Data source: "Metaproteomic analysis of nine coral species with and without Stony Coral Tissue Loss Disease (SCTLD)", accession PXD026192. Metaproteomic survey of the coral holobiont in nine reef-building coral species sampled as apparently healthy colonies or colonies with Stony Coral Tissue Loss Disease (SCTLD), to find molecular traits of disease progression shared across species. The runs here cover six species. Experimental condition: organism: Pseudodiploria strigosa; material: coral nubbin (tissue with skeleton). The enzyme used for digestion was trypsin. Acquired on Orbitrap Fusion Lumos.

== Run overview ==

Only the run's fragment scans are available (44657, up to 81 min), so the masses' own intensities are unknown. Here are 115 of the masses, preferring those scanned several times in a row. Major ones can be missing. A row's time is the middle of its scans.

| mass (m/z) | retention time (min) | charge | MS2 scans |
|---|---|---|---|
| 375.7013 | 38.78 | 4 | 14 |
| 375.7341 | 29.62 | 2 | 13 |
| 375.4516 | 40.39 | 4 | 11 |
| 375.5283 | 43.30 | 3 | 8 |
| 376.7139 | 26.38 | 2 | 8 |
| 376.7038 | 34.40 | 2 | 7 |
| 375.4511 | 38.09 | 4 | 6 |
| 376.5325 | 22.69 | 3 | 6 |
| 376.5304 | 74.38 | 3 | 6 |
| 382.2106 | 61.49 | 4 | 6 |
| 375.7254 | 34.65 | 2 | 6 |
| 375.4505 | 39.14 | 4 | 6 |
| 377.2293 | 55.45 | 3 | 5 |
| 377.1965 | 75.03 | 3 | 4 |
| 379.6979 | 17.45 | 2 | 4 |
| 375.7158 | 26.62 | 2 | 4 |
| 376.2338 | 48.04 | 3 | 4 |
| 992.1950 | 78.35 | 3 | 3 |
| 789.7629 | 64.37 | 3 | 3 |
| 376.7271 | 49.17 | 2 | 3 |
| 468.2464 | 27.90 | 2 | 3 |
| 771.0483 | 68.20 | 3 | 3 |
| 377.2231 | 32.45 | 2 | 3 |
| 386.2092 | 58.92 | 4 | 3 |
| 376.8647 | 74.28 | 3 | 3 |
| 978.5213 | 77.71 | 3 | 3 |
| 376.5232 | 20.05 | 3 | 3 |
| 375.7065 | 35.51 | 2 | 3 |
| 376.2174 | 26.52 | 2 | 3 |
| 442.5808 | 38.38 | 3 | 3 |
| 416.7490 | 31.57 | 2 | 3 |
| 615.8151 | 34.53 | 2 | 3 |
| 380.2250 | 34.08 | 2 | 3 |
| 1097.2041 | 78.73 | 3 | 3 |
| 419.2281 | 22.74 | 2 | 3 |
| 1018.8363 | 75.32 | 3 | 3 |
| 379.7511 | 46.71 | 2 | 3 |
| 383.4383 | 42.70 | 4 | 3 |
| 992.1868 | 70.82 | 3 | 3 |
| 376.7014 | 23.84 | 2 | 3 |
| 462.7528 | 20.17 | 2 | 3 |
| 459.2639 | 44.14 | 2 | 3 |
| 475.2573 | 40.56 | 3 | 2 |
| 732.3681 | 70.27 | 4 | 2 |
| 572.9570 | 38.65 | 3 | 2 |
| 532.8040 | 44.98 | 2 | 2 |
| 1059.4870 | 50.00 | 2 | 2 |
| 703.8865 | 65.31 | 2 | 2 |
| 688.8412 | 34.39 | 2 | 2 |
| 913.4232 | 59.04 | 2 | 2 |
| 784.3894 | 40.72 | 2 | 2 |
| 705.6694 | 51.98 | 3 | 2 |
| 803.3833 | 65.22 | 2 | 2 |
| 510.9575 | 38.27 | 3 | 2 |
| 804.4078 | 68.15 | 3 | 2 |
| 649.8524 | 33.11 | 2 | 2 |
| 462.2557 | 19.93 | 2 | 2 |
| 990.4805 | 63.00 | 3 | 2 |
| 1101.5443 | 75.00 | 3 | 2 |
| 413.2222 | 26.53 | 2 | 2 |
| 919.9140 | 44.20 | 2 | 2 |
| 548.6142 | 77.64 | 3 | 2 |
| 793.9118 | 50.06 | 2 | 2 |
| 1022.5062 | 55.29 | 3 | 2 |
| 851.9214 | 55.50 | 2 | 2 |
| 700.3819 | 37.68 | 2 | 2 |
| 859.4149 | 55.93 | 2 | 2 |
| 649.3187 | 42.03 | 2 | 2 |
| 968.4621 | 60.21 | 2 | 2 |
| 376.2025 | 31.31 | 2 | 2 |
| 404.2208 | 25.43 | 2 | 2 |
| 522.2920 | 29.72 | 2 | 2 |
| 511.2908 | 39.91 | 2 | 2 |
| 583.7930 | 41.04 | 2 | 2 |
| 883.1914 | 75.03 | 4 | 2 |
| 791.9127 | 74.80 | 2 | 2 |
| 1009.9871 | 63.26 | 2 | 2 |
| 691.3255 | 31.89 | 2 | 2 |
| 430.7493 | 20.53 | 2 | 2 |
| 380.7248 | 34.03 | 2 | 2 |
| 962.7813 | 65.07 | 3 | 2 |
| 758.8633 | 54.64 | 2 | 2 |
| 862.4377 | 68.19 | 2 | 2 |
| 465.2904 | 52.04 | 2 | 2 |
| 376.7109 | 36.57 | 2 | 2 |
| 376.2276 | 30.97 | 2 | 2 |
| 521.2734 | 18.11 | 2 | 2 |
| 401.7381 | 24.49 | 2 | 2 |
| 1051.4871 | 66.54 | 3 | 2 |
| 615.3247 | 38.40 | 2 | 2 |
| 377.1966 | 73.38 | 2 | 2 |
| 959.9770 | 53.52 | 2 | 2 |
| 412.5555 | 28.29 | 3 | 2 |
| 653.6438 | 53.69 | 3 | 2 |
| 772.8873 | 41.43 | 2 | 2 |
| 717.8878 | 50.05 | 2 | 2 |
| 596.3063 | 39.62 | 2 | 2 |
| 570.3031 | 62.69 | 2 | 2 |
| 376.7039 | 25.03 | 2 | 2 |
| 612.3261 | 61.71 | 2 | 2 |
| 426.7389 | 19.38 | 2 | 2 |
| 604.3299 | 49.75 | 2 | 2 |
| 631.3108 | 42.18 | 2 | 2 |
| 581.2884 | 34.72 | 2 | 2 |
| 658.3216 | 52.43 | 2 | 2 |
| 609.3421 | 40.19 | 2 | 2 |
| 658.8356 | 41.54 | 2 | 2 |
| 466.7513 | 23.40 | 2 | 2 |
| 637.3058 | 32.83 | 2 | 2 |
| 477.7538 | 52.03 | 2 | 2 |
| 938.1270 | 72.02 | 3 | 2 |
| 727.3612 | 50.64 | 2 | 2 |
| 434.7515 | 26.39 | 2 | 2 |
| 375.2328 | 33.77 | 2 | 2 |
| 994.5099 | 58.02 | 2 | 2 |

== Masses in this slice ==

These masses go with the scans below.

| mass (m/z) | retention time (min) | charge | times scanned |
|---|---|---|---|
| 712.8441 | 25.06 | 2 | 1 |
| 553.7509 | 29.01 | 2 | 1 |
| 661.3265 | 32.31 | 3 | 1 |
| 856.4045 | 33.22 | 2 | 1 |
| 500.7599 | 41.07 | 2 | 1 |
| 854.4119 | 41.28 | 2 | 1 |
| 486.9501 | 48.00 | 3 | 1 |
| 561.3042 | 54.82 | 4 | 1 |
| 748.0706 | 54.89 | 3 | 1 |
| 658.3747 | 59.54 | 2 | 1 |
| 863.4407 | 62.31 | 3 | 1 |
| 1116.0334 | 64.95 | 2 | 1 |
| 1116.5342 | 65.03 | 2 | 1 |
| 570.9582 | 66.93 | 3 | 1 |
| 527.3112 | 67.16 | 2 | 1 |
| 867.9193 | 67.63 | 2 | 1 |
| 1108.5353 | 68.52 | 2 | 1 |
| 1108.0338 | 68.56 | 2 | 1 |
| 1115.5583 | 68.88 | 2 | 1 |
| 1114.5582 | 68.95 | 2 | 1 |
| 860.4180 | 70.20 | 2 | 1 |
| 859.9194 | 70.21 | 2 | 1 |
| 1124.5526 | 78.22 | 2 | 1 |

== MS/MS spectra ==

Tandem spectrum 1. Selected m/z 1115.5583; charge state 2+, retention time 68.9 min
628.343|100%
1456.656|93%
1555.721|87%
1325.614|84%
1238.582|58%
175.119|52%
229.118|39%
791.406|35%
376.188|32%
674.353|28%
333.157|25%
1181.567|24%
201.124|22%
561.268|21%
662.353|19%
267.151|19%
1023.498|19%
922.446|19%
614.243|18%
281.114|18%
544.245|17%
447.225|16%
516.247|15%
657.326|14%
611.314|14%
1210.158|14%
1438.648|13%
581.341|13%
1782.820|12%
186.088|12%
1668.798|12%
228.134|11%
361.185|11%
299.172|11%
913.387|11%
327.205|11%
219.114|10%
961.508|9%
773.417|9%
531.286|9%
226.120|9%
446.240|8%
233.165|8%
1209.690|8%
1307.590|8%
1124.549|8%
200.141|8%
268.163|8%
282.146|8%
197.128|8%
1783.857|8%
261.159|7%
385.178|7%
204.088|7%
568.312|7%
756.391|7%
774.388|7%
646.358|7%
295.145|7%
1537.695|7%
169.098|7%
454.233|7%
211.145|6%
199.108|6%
Fragment annotation: 175.119: y1, 201.124: a2, 229.118: b2, 299.172: internal-ANI, 327.205: internal-NIV, 333.157: internal-FAN, 361.185: y3, 376.188: b3, 446.240: internal-LFAN, 447.225: b4, 454.233: internal-PGIAD, 531.286: y5, 544.245: b5-NH3, 561.268: b5, 611.314: y6-NH3, 628.343: y6, 646.358: a6, 657.326: b6-NH3, 674.353: b6, 756.391: b7-NH3, 773.417: b7, 791.406: y7
First choice: DLFANIVLSGGTTM[+15.9949]YPGIADR isolated at M+3
Posterior probability: 0.99

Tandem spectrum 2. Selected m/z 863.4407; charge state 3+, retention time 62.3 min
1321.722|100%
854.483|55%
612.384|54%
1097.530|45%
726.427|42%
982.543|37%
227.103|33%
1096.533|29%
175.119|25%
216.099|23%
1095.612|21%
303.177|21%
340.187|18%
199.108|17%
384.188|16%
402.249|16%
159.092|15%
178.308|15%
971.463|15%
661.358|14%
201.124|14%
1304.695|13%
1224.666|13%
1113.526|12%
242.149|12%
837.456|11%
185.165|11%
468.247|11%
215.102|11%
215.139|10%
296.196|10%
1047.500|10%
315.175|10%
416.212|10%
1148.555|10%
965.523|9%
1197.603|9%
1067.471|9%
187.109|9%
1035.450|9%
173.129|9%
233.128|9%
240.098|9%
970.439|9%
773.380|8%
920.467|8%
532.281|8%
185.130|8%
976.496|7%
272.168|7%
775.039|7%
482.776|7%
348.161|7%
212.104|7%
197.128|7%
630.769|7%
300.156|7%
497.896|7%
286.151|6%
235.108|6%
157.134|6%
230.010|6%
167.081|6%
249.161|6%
Fragment annotation: 157.134: internal-AL-CO, 173.129: internal-LS-CO, 175.119: y1, 185.130: internal-AL, 187.109: internal-SV, 199.108: internal-PE-CO, 201.124: internal-LS, 212.104: internal-NP, 216.099: b3, 227.103: internal-PE, 242.149: internal-LQ, 286.151: y2-NH3, 303.177: y2, 340.187: internal-LPE, 348.161: internal-M[+15.9949]SL, 402.249: y3, 416.212: b5, 468.247: internal-PELQ, 612.384: y5, 661.358: y11(2+), 726.427: y6, 773.380: b8, 837.456: y7-NH3, 854.483: y7, 965.523: y8-NH3, 982.543: y8, 1067.471: b10, 1095.612: y9, 1224.666: y10, 1304.695: y11-NH3, 1321.722: y11
First choice: SGALSVEEFM[+15.9949]SLPELQQNPLVQR
Posterior probability: 0.99

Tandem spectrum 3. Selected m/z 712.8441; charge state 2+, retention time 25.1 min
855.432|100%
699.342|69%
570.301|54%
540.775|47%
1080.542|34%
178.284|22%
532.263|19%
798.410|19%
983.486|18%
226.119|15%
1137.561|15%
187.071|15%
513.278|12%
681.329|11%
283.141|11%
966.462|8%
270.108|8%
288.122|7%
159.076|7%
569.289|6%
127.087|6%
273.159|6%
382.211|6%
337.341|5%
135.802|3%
Fragment annotation: 159.076: a2, 187.071: b2, 226.119: internal-PQ, 270.108: b3-H2O, 283.141: internal-GPQ, 288.122: b3, 382.211: internal-PQGV, 513.278: y5, 532.263: y11-NH3(2+), 540.775: y11(2+), 569.289: y12(2+), 570.301: y6, 681.329: y7-H2O, 699.342: y7, 798.410: y8, 855.432: y9, 966.462: y10-NH3, 983.486: y10, 1080.542: y11, 1137.561: y12
First choice: GETGPQGVEGPSGPR
Posterior probability: 0.99

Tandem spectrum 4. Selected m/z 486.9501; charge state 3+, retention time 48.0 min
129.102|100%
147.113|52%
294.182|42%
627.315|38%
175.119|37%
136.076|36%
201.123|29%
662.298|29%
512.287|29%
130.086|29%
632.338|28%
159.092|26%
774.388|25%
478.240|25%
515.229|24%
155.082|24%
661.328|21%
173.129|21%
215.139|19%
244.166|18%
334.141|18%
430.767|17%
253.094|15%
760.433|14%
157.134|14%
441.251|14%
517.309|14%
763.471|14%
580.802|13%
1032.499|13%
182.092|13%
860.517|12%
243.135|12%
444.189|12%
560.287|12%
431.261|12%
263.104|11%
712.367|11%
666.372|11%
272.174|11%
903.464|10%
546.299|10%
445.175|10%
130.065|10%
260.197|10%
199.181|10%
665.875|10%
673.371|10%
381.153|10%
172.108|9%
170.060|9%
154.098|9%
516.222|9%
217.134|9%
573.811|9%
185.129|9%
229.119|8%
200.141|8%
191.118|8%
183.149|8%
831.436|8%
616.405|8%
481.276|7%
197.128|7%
Fragment annotation: 175.119: y1, 200.141: b2, 481.276: p-NH3(3+), 517.309: y4, 573.811: y10(2+), 632.338: y5, 665.875: y12(2+), 666.372: y12(2+) M+1, 760.433: y6
First choice: KALEGTVKDLQTR
Posterior probability: 0.90
Looks chimeric with: QAFDAFFK/2 at m/z 487.24, with 147.113: y1, 294.182: y2, 441.251: y3, 512.287: y4, 627.315: y5, 774.388: y6

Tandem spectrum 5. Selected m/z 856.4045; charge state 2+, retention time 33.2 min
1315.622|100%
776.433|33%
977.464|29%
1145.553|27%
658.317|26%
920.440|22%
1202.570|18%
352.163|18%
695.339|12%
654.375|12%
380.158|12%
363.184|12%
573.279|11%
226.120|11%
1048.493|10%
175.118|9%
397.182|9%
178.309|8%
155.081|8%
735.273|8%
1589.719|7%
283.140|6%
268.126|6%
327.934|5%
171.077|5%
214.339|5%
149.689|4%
Fragment annotation: 155.081: b2, 171.077: internal-P[+15.9949]G, 175.118: y1, 226.120: b3, 283.140: b4, 363.184: y3, 380.158: b5-NH3, 397.182: b5, 573.279: y11(2+), 658.317: y13(2+), 920.440: y8, 977.464: y9, 1048.493: y10, 1145.553: y11, 1202.570: y12, 1315.622: y13
First choice: GPAGNP[+15.9949]GPAGPQGFQGMR
Posterior probability: 0.90

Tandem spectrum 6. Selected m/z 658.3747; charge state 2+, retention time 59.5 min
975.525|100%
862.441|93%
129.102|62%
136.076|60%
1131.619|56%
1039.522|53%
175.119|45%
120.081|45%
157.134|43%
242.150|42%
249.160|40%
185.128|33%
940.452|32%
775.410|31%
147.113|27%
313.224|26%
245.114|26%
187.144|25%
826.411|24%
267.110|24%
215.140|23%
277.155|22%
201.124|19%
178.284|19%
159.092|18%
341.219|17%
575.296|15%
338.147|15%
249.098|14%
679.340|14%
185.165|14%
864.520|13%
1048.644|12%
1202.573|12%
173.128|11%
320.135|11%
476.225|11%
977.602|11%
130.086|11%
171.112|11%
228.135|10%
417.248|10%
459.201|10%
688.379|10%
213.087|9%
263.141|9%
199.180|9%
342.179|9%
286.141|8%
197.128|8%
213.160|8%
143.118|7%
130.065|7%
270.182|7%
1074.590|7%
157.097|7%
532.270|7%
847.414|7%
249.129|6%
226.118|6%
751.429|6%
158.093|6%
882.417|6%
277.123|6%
Fragment annotation: 157.134: a2, 158.093: y1-NH3, 159.092: immonium W, 175.119: y1, 185.128: b2, 242.150: b3, 270.182: internal-LGV, 313.224: a4, 341.219: b4, 459.201: y3-NH3, 476.225: y3, 575.296: y4, 688.379: y5, 775.410: y6, 862.441: y7, 975.525: y8, 1074.590: y9, 1131.619: y10
First choice: ALGVLSSLVWDR
Posterior probability: 0.99

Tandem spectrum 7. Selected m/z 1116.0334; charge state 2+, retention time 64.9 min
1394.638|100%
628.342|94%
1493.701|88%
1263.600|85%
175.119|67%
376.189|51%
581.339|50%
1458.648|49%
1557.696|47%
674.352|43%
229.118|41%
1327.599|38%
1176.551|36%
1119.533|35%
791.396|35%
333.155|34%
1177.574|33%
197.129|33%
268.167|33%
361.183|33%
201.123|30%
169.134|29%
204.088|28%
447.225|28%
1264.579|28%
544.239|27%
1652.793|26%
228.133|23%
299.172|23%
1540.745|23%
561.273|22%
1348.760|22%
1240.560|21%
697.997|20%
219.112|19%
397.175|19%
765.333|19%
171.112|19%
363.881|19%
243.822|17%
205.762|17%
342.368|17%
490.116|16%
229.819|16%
Fragment annotation: 171.112: internal-GI, 175.119: y1, 201.123: a2, 219.112: internal-FA, 228.133: internal-NI, 229.118: b2, 268.167: internal-PGI, 299.172: internal-ANI, 333.155: internal-FAN, 361.183: y3, 376.189: b3, 447.225: b4, 544.239: b5-NH3, 561.273: b5, 628.342: y6, 674.352: b6, 791.396: y7, 1240.560: y12, 1263.600: y13-CH4SO, 1327.599: y13, 1394.638: y14-CH4SO, 1458.648: y14, 1493.701: y15-CH4SO, 1557.696: y15, 1652.793: y16-H2O
First choice: DLFANIVMSGGSTM[+15.9949]YPGIADR
Posterior probability: 0.99

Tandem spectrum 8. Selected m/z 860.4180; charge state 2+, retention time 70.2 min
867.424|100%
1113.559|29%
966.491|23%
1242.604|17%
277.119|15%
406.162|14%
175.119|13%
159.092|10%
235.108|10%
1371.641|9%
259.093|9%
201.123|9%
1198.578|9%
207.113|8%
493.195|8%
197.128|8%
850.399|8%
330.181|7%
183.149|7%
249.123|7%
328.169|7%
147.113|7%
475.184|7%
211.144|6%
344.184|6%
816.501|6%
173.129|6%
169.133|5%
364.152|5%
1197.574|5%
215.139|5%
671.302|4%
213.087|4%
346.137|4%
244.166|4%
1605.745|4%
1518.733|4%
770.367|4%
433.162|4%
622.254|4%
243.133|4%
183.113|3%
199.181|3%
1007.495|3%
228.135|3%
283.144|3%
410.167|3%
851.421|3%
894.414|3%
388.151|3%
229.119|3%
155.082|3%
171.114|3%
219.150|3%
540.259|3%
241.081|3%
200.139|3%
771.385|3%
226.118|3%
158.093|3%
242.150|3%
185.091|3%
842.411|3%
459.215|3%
Fragment annotation: 158.093: y1-NH3, 169.133: internal-VP-CO, 173.129: a2, 175.119: y1, 183.113: b2-H2O, 197.128: internal-VP, 201.123: b2, 207.113: internal-SF-CO, 235.108: internal-SF, 241.081: internal-EE-H2O, 249.123: internal-FE-CO, 259.093: internal-EE, 277.119: internal-FE, 328.169: internal-PVM, 330.181: b3-H2O, 364.152: internal-SFE, 388.151: internal-FEE-H2O, 406.162: internal-FEE, 493.195: internal-SFEE, 540.259: y4, 671.302: y5, 770.367: y6, 850.399: y7-NH3, 867.424: y7, 966.491: y8, 1113.559: y9, 1242.604: y10, 1371.641: y11, 1605.745: y13
First choice: ISFEEFVPVMMSFR isolated at M+1
Posterior probability: 0.99

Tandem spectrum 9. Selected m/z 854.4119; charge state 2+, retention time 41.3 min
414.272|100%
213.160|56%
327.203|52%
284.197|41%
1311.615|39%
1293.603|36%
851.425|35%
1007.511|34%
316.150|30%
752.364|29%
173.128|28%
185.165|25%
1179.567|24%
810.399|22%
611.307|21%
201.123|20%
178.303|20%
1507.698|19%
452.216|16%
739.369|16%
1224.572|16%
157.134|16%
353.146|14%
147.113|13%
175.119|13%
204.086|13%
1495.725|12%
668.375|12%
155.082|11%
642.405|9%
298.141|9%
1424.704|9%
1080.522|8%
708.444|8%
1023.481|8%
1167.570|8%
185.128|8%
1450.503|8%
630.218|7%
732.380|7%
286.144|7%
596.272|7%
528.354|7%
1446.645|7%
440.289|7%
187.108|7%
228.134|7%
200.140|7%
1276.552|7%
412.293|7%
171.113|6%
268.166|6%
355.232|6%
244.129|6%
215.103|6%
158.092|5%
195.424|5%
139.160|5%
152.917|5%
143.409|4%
Fragment annotation: 158.092: y1-NH3, 173.128: a2, 175.119: y1, 201.123: b2, 298.141: b3-H2O, 316.150: b3, 355.232: internal-VVGV, 596.272: y4, 752.364: y6, 851.425: y7, 1007.511: y9, 1179.567: y11, 1224.572: b13-NH3, 1293.603: y12, 1507.698: y14
First choice: TVDVNGDGVVGVEEYR
Posterior probability: 0.99

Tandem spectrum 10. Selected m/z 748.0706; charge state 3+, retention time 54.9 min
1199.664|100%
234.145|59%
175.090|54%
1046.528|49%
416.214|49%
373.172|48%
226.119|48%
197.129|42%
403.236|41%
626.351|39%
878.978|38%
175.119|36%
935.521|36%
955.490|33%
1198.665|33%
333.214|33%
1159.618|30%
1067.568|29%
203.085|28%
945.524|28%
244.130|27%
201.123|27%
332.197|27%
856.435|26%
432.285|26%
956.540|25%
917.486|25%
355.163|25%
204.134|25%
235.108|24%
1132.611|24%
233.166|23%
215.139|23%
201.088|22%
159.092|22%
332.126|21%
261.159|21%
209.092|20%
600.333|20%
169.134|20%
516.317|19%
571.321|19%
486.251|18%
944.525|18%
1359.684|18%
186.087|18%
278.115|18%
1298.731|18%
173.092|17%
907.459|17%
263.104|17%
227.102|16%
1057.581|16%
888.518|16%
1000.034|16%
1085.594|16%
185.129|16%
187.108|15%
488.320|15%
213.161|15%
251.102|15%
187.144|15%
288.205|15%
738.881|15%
Fragment annotation: 226.119: b2-H2O, 227.102: b2-NH3, 234.145: y2, 244.130: b2, 333.214: y3, 355.163: b3-H2O, 373.172: b3, 432.285: y4, 486.251: b4, 856.435: b15(2+), 878.978: y16(2+), 917.486: y8, 935.521: y17(2+), 955.490: b9, 1000.034: y18(2+), 1046.528: y9, 1159.618: y10
First choice: DKEIGNLANKLEEEQVVVSK
Posterior probability: 0.99

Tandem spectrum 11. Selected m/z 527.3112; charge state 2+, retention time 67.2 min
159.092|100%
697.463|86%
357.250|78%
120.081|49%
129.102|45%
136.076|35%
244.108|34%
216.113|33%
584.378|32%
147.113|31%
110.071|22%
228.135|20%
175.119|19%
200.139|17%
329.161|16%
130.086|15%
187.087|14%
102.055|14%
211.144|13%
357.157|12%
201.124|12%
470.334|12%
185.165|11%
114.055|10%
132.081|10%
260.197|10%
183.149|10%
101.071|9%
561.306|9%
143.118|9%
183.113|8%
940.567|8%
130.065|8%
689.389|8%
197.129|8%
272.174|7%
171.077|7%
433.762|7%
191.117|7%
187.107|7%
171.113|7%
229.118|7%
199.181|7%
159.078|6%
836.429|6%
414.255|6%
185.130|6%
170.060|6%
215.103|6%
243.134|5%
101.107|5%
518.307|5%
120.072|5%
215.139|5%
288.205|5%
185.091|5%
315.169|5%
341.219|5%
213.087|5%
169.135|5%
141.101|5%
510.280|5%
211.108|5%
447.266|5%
Fragment annotation: 101.107: immonium K, 114.055: b1, 129.102: y1-H2O, 130.086: y1-NH3, 147.113: y1, 159.092: immonium W, 171.077: b2, 183.149: internal-IP-CO, 200.139: internal-IN-CO, 211.144: internal-IP, 216.113: internal-GW-CO, 228.135: internal-IN, 244.108: internal-GW, 260.197: y2, 329.161: a3, 341.219: internal-INI, 357.157: b3, 357.250: y3, 433.762: y7-NH3(2+), 470.334: y4, 518.307: p-H2O(2+), 584.378: y5, 697.463: y6, 940.567: y8
First choice: [+42.0106]-AGWINIPLK
Posterior probability: 0.99

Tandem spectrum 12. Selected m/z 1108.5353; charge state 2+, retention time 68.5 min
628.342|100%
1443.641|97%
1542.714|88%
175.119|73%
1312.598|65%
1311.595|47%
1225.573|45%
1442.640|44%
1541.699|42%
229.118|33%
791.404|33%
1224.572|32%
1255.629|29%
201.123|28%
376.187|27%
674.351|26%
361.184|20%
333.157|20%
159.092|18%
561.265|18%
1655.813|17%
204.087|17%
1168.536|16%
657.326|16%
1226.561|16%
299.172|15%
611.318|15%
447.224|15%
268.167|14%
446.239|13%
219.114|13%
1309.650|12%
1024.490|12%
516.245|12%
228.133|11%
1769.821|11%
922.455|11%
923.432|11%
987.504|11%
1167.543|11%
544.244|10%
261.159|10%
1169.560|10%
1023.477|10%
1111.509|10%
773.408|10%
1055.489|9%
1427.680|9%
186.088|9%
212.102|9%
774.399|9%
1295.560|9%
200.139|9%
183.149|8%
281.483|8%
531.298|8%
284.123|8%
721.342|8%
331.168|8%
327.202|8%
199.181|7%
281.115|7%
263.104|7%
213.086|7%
Fragment annotation: 175.119: y1, 186.088: internal-AN, 200.139: internal-NI-CO, 201.123: a2, 219.114: internal-FA, 228.133: internal-NI, 229.118: b2, 261.159: internal-LF, 268.167: internal-PGI, 299.172: internal-ANI, 327.202: internal-NIV, 333.157: internal-FAN, 361.184: y3, 376.187: b3, 446.239: internal-LFAN, 447.224: b4, 544.244: b5-NH3, 561.265: b5, 611.318: y6-NH3, 628.342: y6, 657.326: b6-NH3, 674.351: b6, 773.408: b7, 791.404: y7, 922.455: y8, 1023.477: y9, 1024.490: y9 M+1, 1167.543: y11, 1224.572: y12, 1225.573: y12 M+1, 1311.595: y13, 1312.598: y13 M+1, 1442.640: y14, 1443.641: y14 M+1, 1541.699: y15, 1542.714: y15 M+1
First choice: DLFANIVMSGGSTMYPGIADR isolated at M+1
Posterior probability: 0.99

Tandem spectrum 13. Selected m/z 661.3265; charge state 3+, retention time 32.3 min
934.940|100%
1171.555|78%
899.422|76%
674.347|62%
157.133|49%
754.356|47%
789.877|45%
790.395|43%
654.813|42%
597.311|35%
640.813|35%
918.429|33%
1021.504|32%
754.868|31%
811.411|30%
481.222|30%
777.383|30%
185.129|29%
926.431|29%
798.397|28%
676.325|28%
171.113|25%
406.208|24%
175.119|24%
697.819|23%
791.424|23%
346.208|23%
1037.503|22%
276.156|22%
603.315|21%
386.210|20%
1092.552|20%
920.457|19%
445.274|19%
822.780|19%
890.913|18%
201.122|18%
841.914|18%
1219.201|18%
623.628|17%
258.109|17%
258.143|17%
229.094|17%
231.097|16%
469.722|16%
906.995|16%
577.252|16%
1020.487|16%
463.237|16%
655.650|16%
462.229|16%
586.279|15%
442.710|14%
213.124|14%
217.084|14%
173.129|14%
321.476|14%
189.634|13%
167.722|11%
Fragment annotation: 157.133: a2, 185.129: b2, 217.084: internal-SE, 258.109: internal-EQ, 258.143: y2-H2O, 276.156: y2, 386.210: y3-H2O, 406.208: y7(2+), 586.279: b10(2+), 603.315: y5, 623.628: y16(3+), 654.813: b11(2+), 655.650: p-NH3(3+), 674.347: y6, 754.356: b13(2+), 777.383: y13(2+), 789.877: b14(2+), 811.411: y7, 841.914: y14(2+), 890.913: y15-NH3(2+), 899.422: y15(2+), 918.429: b16(2+), 926.431: y16-NH3(2+), 934.940: y16(2+), 1171.555: b10
First choice: LADELRSEQEHAQAQEK
Posterior probability: 0.99

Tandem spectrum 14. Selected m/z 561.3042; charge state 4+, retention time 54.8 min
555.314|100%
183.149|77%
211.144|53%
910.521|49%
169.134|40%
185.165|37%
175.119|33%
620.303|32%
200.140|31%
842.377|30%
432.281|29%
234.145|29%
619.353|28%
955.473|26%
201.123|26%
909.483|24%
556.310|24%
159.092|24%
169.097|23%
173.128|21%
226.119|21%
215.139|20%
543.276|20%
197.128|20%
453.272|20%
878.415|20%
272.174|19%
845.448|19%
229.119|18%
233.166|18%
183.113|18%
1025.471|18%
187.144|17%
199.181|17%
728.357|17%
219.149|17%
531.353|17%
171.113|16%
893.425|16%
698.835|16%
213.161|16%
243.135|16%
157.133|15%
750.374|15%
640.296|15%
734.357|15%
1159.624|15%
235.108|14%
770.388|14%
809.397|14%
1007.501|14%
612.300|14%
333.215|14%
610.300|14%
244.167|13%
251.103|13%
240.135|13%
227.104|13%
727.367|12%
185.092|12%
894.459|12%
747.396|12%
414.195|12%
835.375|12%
The same neutral mass as scan 10, in a different charge state and at about the same time. Recurring here: scan 10's b9, y2, y3, y4 and y10.
Fragment annotation: 226.119: b2-H2O, 227.104: b2-NH3, 234.145: y2, 333.215: y3, 432.281: y4, 531.353: y5, 543.276: b5, 640.296: b6-NH3, 955.473: b9, 1159.624: y10
First choice: DKEIGNLANKLEEEQVVVSK
Posterior probability: 0.90

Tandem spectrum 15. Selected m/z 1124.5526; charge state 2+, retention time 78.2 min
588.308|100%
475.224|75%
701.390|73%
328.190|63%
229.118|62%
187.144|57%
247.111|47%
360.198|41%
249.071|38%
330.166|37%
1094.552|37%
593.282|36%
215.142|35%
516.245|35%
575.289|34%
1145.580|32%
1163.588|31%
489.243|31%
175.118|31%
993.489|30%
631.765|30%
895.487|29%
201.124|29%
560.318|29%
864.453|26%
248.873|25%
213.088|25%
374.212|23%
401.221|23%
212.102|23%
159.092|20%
Fragment annotation: 201.124: a2, 229.118: b2, 247.111: internal-VM[+15.9949], 249.071: y2, 328.190: b3, 330.166: internal-TLD, 360.198: internal-LVM[+15.9949], 374.212: internal-M[+15.9949]LL, 475.224: b4, 588.308: b5, 701.390: b6, 864.453: b7, 993.489: b8, 1094.552: b9
First choice: DLVM[+15.9949]LLYETSLLSSGFTLDD
Posterior probability: 0.90

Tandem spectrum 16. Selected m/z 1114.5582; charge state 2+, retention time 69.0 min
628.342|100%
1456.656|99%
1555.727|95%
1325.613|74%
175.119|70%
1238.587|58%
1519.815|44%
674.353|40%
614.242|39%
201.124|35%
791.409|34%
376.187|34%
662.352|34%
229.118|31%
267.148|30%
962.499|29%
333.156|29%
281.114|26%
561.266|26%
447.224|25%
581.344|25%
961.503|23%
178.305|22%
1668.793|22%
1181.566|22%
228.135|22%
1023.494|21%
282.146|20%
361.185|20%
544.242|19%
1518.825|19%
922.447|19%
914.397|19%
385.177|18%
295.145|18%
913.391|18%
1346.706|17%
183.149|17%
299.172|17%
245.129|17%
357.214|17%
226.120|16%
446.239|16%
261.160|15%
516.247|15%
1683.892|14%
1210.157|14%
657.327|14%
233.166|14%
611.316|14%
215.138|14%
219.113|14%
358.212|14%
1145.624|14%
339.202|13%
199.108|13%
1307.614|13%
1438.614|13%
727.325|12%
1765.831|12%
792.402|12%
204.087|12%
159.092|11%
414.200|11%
Fragment annotation: 175.119: y1, 201.124: a2, 229.118: b2, 299.172: internal-ANI, 333.156: internal-FAN, 339.202: internal-PGIA, 357.214: internal-VLSG, 361.185: y3, 376.187: b3, 446.239: internal-LFAN, 447.224: b4, 544.242: b5-NH3, 561.266: b5, 611.316: y6-NH3, 628.342: y6, 657.327: b6-NH3, 674.353: b6, 791.409: y7
First choice: DLFANIVLSGGTTM[+15.9949]YPGIADR isolated at M+1
Posterior probability: 0.90

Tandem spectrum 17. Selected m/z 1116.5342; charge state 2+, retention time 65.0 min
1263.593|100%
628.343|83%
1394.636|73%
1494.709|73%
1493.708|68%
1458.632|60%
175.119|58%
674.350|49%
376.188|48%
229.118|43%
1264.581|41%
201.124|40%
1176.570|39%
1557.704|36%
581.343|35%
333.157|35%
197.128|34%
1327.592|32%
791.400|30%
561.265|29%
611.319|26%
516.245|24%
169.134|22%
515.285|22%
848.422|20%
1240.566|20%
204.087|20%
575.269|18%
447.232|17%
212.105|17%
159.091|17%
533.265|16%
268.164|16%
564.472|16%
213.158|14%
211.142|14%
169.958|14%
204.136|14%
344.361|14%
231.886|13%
Fragment annotation: 175.119: y1, 201.124: a2, 213.158: internal-IV, 229.118: b2, 268.164: internal-PGI, 333.157: internal-FAN, 376.188: b3, 561.265: b5, 611.319: y6-NH3, 628.343: y6, 674.350: b6, 791.400: y7, 1176.570: y12-CH4SO, 1240.566: y12, 1263.593: y13-CH4SO, 1327.592: y13, 1394.636: y14-CH4SO, 1458.632: y14, 1493.708: y15-CH4SO, 1494.709: y15-CH4SO M+1, 1557.704: y15
First choice: DLFANIVMSGGSTM[+15.9949]YPGIADR isolated at M+1
Posterior probability: 0.99

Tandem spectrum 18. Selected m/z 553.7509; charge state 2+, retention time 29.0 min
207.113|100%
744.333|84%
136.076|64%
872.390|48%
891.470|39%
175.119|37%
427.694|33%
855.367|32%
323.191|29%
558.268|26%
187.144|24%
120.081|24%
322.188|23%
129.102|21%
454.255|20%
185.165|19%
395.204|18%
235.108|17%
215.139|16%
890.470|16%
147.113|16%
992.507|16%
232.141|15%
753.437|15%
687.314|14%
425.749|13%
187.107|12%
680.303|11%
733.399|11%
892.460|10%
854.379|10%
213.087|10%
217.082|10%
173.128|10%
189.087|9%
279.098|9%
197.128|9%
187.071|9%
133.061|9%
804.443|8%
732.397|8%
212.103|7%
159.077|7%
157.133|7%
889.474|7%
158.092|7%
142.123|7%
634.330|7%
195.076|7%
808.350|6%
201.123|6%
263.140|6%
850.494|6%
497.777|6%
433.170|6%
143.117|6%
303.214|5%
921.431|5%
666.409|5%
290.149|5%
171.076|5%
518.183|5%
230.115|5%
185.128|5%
Fragment annotation: nothing assigned
First choice: no peptide assigned

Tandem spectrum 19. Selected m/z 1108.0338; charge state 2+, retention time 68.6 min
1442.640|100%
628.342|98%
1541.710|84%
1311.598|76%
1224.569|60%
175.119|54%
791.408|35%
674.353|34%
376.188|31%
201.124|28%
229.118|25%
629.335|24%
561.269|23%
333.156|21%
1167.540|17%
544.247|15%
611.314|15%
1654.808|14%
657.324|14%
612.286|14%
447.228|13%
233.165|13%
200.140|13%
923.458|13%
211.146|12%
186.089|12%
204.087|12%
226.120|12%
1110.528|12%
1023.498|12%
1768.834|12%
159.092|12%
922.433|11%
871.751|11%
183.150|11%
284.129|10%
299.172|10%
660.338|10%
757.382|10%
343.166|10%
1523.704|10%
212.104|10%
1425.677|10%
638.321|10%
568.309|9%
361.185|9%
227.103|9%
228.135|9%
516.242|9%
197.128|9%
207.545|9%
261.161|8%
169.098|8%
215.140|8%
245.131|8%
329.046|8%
Relative to scan 7, this peptide measures about 16.00 Da lighter. The peaks in common include that scan's b3, b4, b5, b6, y1, y3, y6 and y7. Shifted by that mass: that scan's y12 to 1224.569, y13 to 1311.598, y14 to 1442.640, y15 to 1541.710.
Fragment annotation: 175.119: y1, 186.089: internal-AN, 200.140: internal-NI-CO, 201.124: a2, 228.135: internal-NI, 229.118: b2, 233.165: internal-LF-CO, 261.161: internal-LF, 299.172: internal-ANI, 333.156: internal-FAN, 361.185: y3, 376.188: b3, 447.228: b4, 544.247: b5-NH3, 561.269: b5, 611.314: y6-NH3, 628.342: y6, 657.324: b6-NH3, 674.353: b6, 791.408: y7, 922.433: y8, 1023.498: y9, 1110.528: y10, 1167.540: y11, 1224.569: y12, 1311.598: y13, 1442.640: y14, 1523.704: y15-H2O, 1541.710: y15, 1654.808: y16, 1768.834: y17
First choice: DLFANIVMSGGSTMYPGIADR
Posterior probability: 0.99

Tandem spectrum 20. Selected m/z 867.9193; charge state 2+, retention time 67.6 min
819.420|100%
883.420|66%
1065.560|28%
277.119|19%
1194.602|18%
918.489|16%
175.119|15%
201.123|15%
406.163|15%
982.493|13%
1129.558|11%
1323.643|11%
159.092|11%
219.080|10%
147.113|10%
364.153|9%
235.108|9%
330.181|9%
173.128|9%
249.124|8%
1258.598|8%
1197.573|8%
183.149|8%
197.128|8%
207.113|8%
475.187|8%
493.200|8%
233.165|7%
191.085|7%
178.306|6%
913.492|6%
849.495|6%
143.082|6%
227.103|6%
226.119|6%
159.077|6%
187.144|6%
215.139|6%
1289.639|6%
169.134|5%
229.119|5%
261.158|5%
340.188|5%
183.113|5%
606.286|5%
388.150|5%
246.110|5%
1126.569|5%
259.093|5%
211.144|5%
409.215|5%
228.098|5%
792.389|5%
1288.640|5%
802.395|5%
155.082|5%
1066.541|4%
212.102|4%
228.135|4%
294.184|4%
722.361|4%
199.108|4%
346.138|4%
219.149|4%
Fragment annotation: 173.128: a2, 175.119: y1, 183.113: b2-H2O, 201.123: b2, 330.181: b3-H2O, 346.138: internal-SFE-H2O, 364.153: internal-SFE, 388.150: internal-FEE-H2O, 406.163: internal-FEE, 409.215: y3, 606.286: b5, 819.420: y7-CH4SO, 883.420: y7, 918.489: y8-CH4SO, 982.493: y8, 1065.560: y9-CH4SO, 1129.558: y9, 1194.602: y10-CH4SO, 1258.598: y10, 1323.643: y11-CH4SO
First choice: ISFEEFVPVMM[+15.9949]SFR
Posterior probability: 0.50
Other contenders: ISFEEFVPVM[+15.9949]MSFR - 0.50

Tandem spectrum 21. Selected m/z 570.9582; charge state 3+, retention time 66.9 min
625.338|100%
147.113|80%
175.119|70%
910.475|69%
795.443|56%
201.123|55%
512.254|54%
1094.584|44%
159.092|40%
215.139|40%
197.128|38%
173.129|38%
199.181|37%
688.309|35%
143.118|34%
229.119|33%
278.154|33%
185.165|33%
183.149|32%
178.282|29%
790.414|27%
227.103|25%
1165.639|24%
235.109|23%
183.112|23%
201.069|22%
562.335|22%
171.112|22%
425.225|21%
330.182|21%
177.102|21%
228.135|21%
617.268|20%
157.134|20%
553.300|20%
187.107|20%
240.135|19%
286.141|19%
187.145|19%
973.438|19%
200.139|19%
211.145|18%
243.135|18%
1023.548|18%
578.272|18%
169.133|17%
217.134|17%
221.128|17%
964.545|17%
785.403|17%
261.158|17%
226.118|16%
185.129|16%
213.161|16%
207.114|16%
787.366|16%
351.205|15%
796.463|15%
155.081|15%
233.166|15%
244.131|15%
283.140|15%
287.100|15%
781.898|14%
Fragment annotation: 147.113: y1, 278.154: y2, 286.141: internal-IDG, 287.100: internal-NGD, 425.225: y3, 512.254: y4, 617.268: b6, 625.338: y5, 688.309: b7, 781.898: y15-NH3(2+), 790.414: y15(2+), 795.443: y7, 910.475: y8, 973.438: b10, 1023.548: y9, 1094.584: y10, 1165.639: y11
First choice: MNGDKAAIDGIISFMK
Posterior probability: 0.99

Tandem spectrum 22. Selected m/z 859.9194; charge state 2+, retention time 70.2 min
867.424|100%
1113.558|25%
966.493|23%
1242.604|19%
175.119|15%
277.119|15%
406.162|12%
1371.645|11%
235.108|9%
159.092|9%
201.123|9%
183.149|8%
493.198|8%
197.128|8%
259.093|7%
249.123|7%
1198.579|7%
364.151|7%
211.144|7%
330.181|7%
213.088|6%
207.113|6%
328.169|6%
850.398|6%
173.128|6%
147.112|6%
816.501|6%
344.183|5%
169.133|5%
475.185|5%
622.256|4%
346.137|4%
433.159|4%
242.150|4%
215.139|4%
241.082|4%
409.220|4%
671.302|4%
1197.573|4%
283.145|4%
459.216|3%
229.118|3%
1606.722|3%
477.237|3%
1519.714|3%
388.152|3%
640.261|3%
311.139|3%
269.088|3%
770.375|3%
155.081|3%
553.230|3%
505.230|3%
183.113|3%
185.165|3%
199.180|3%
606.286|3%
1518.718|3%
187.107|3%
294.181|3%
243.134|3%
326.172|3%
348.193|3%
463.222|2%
Fragment annotation: 169.133: internal-VP-CO, 173.128: a2, 175.119: y1, 183.113: b2-H2O, 197.128: internal-VP, 201.123: b2, 207.113: internal-SF-CO, 235.108: internal-SF, 241.082: internal-EE-H2O, 249.123: internal-FE-CO, 259.093: internal-EE, 277.119: internal-FE, 328.169: internal-PVM, 330.181: b3-H2O, 348.193: b3, 364.151: internal-SFE, 388.152: internal-FEE-H2O, 406.162: internal-FEE, 409.220: y3, 477.237: b4, 493.198: internal-SFEE, 505.230: internal-EEFV, 553.230: internal-FEEF, 606.286: b5, 671.302: y5, 770.375: y6, 850.398: y7-NH3, 867.424: y7, 966.493: y8, 1113.558: y9, 1242.604: y10, 1371.645: y11, 1518.718: y12, 1519.714: y12 M+1
First choice: ISFEEFVPVMMSFR
Posterior probability: 0.99

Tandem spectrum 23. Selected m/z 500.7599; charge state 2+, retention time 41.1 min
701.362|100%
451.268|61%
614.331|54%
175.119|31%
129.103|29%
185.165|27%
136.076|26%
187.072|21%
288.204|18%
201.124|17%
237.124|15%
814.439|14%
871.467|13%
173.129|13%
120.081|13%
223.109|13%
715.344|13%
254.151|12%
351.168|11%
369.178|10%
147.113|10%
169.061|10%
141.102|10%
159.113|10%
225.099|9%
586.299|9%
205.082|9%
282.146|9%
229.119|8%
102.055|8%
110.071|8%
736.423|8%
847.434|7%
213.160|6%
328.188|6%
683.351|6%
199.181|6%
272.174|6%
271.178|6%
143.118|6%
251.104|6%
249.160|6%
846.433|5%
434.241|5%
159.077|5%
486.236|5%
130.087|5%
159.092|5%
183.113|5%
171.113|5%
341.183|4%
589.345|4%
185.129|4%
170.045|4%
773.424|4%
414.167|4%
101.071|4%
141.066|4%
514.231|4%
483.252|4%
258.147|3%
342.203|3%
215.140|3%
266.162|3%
Fragment annotation: 102.055: a1, 136.076: immonium Y, 143.118: internal-GL-CO, 159.077: a2, 169.061: b2-H2O, 171.113: internal-GL, 173.129: internal-LS-CO, 175.119: y1, 183.113: internal-LS-H2O, 187.072: b2, 201.124: internal-LS, 223.109: internal-SY-CO, 251.104: internal-SY, 258.147: internal-GLS, 271.178: y2-NH3, 282.146: b3-H2O, 288.204: y2, 369.178: b4-H2O, 414.167: internal-SYY, 434.241: y3-NH3, 451.268: y3, 614.331: y4, 683.351: y5-H2O, 701.362: y5, 871.467: y7
First choice: EGLSYYLR
Posterior probability: 0.99

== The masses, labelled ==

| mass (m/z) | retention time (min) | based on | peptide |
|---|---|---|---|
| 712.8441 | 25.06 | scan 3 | GETGPQGVEGPSGPR |
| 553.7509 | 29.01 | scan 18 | not assigned |
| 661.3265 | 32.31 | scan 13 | LADELRSEQEHAQAQEK |
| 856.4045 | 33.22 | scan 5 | GPAGNP[+15.9949]GPAGPQGFQGMR |
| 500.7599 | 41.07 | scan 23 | EGLSYYLR |
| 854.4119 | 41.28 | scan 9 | TVDVNGDGVVGVEEYR |
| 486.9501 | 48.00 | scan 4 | KALEGTVKDLQTR |
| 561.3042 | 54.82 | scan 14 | DKEIGNLANKLEEEQVVVSK |
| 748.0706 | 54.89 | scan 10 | DKEIGNLANKLEEEQVVVSK |
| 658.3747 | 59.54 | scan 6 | ALGVLSSLVWDR |
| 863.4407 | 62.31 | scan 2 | SGALSVEEFM[+15.9949]SLPELQQNPLVQR |
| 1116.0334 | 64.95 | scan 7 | DLFANIVMSGGSTM[+15.9949]YPGIADR |
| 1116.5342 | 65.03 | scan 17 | DLFANIVMSGGSTM[+15.9949]YPGIADR isolated at M+1 |
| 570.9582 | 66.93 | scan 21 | MNGDKAAIDGIISFMK |
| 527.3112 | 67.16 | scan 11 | [+42.0106]-AGWINIPLK |
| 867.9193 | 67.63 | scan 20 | ISFEEFVPVMM[+15.9949]SFR (site uncertain) |
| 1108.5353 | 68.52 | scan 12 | DLFANIVMSGGSTMYPGIADR isolated at M+1 |
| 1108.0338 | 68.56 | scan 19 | DLFANIVMSGGSTMYPGIADR |
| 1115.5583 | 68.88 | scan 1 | DLFANIVLSGGTTM[+15.9949]YPGIADR isolated at M+3 |
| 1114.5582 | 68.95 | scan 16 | DLFANIVLSGGTTM[+15.9949]YPGIADR isolated at M+1 |
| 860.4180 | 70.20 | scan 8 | ISFEEFVPVMMSFR isolated at M+1 |
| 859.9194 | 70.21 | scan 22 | ISFEEFVPVMMSFR |
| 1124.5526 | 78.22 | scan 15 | DLVM[+15.9949]LLYETSLLSSGFTLDD |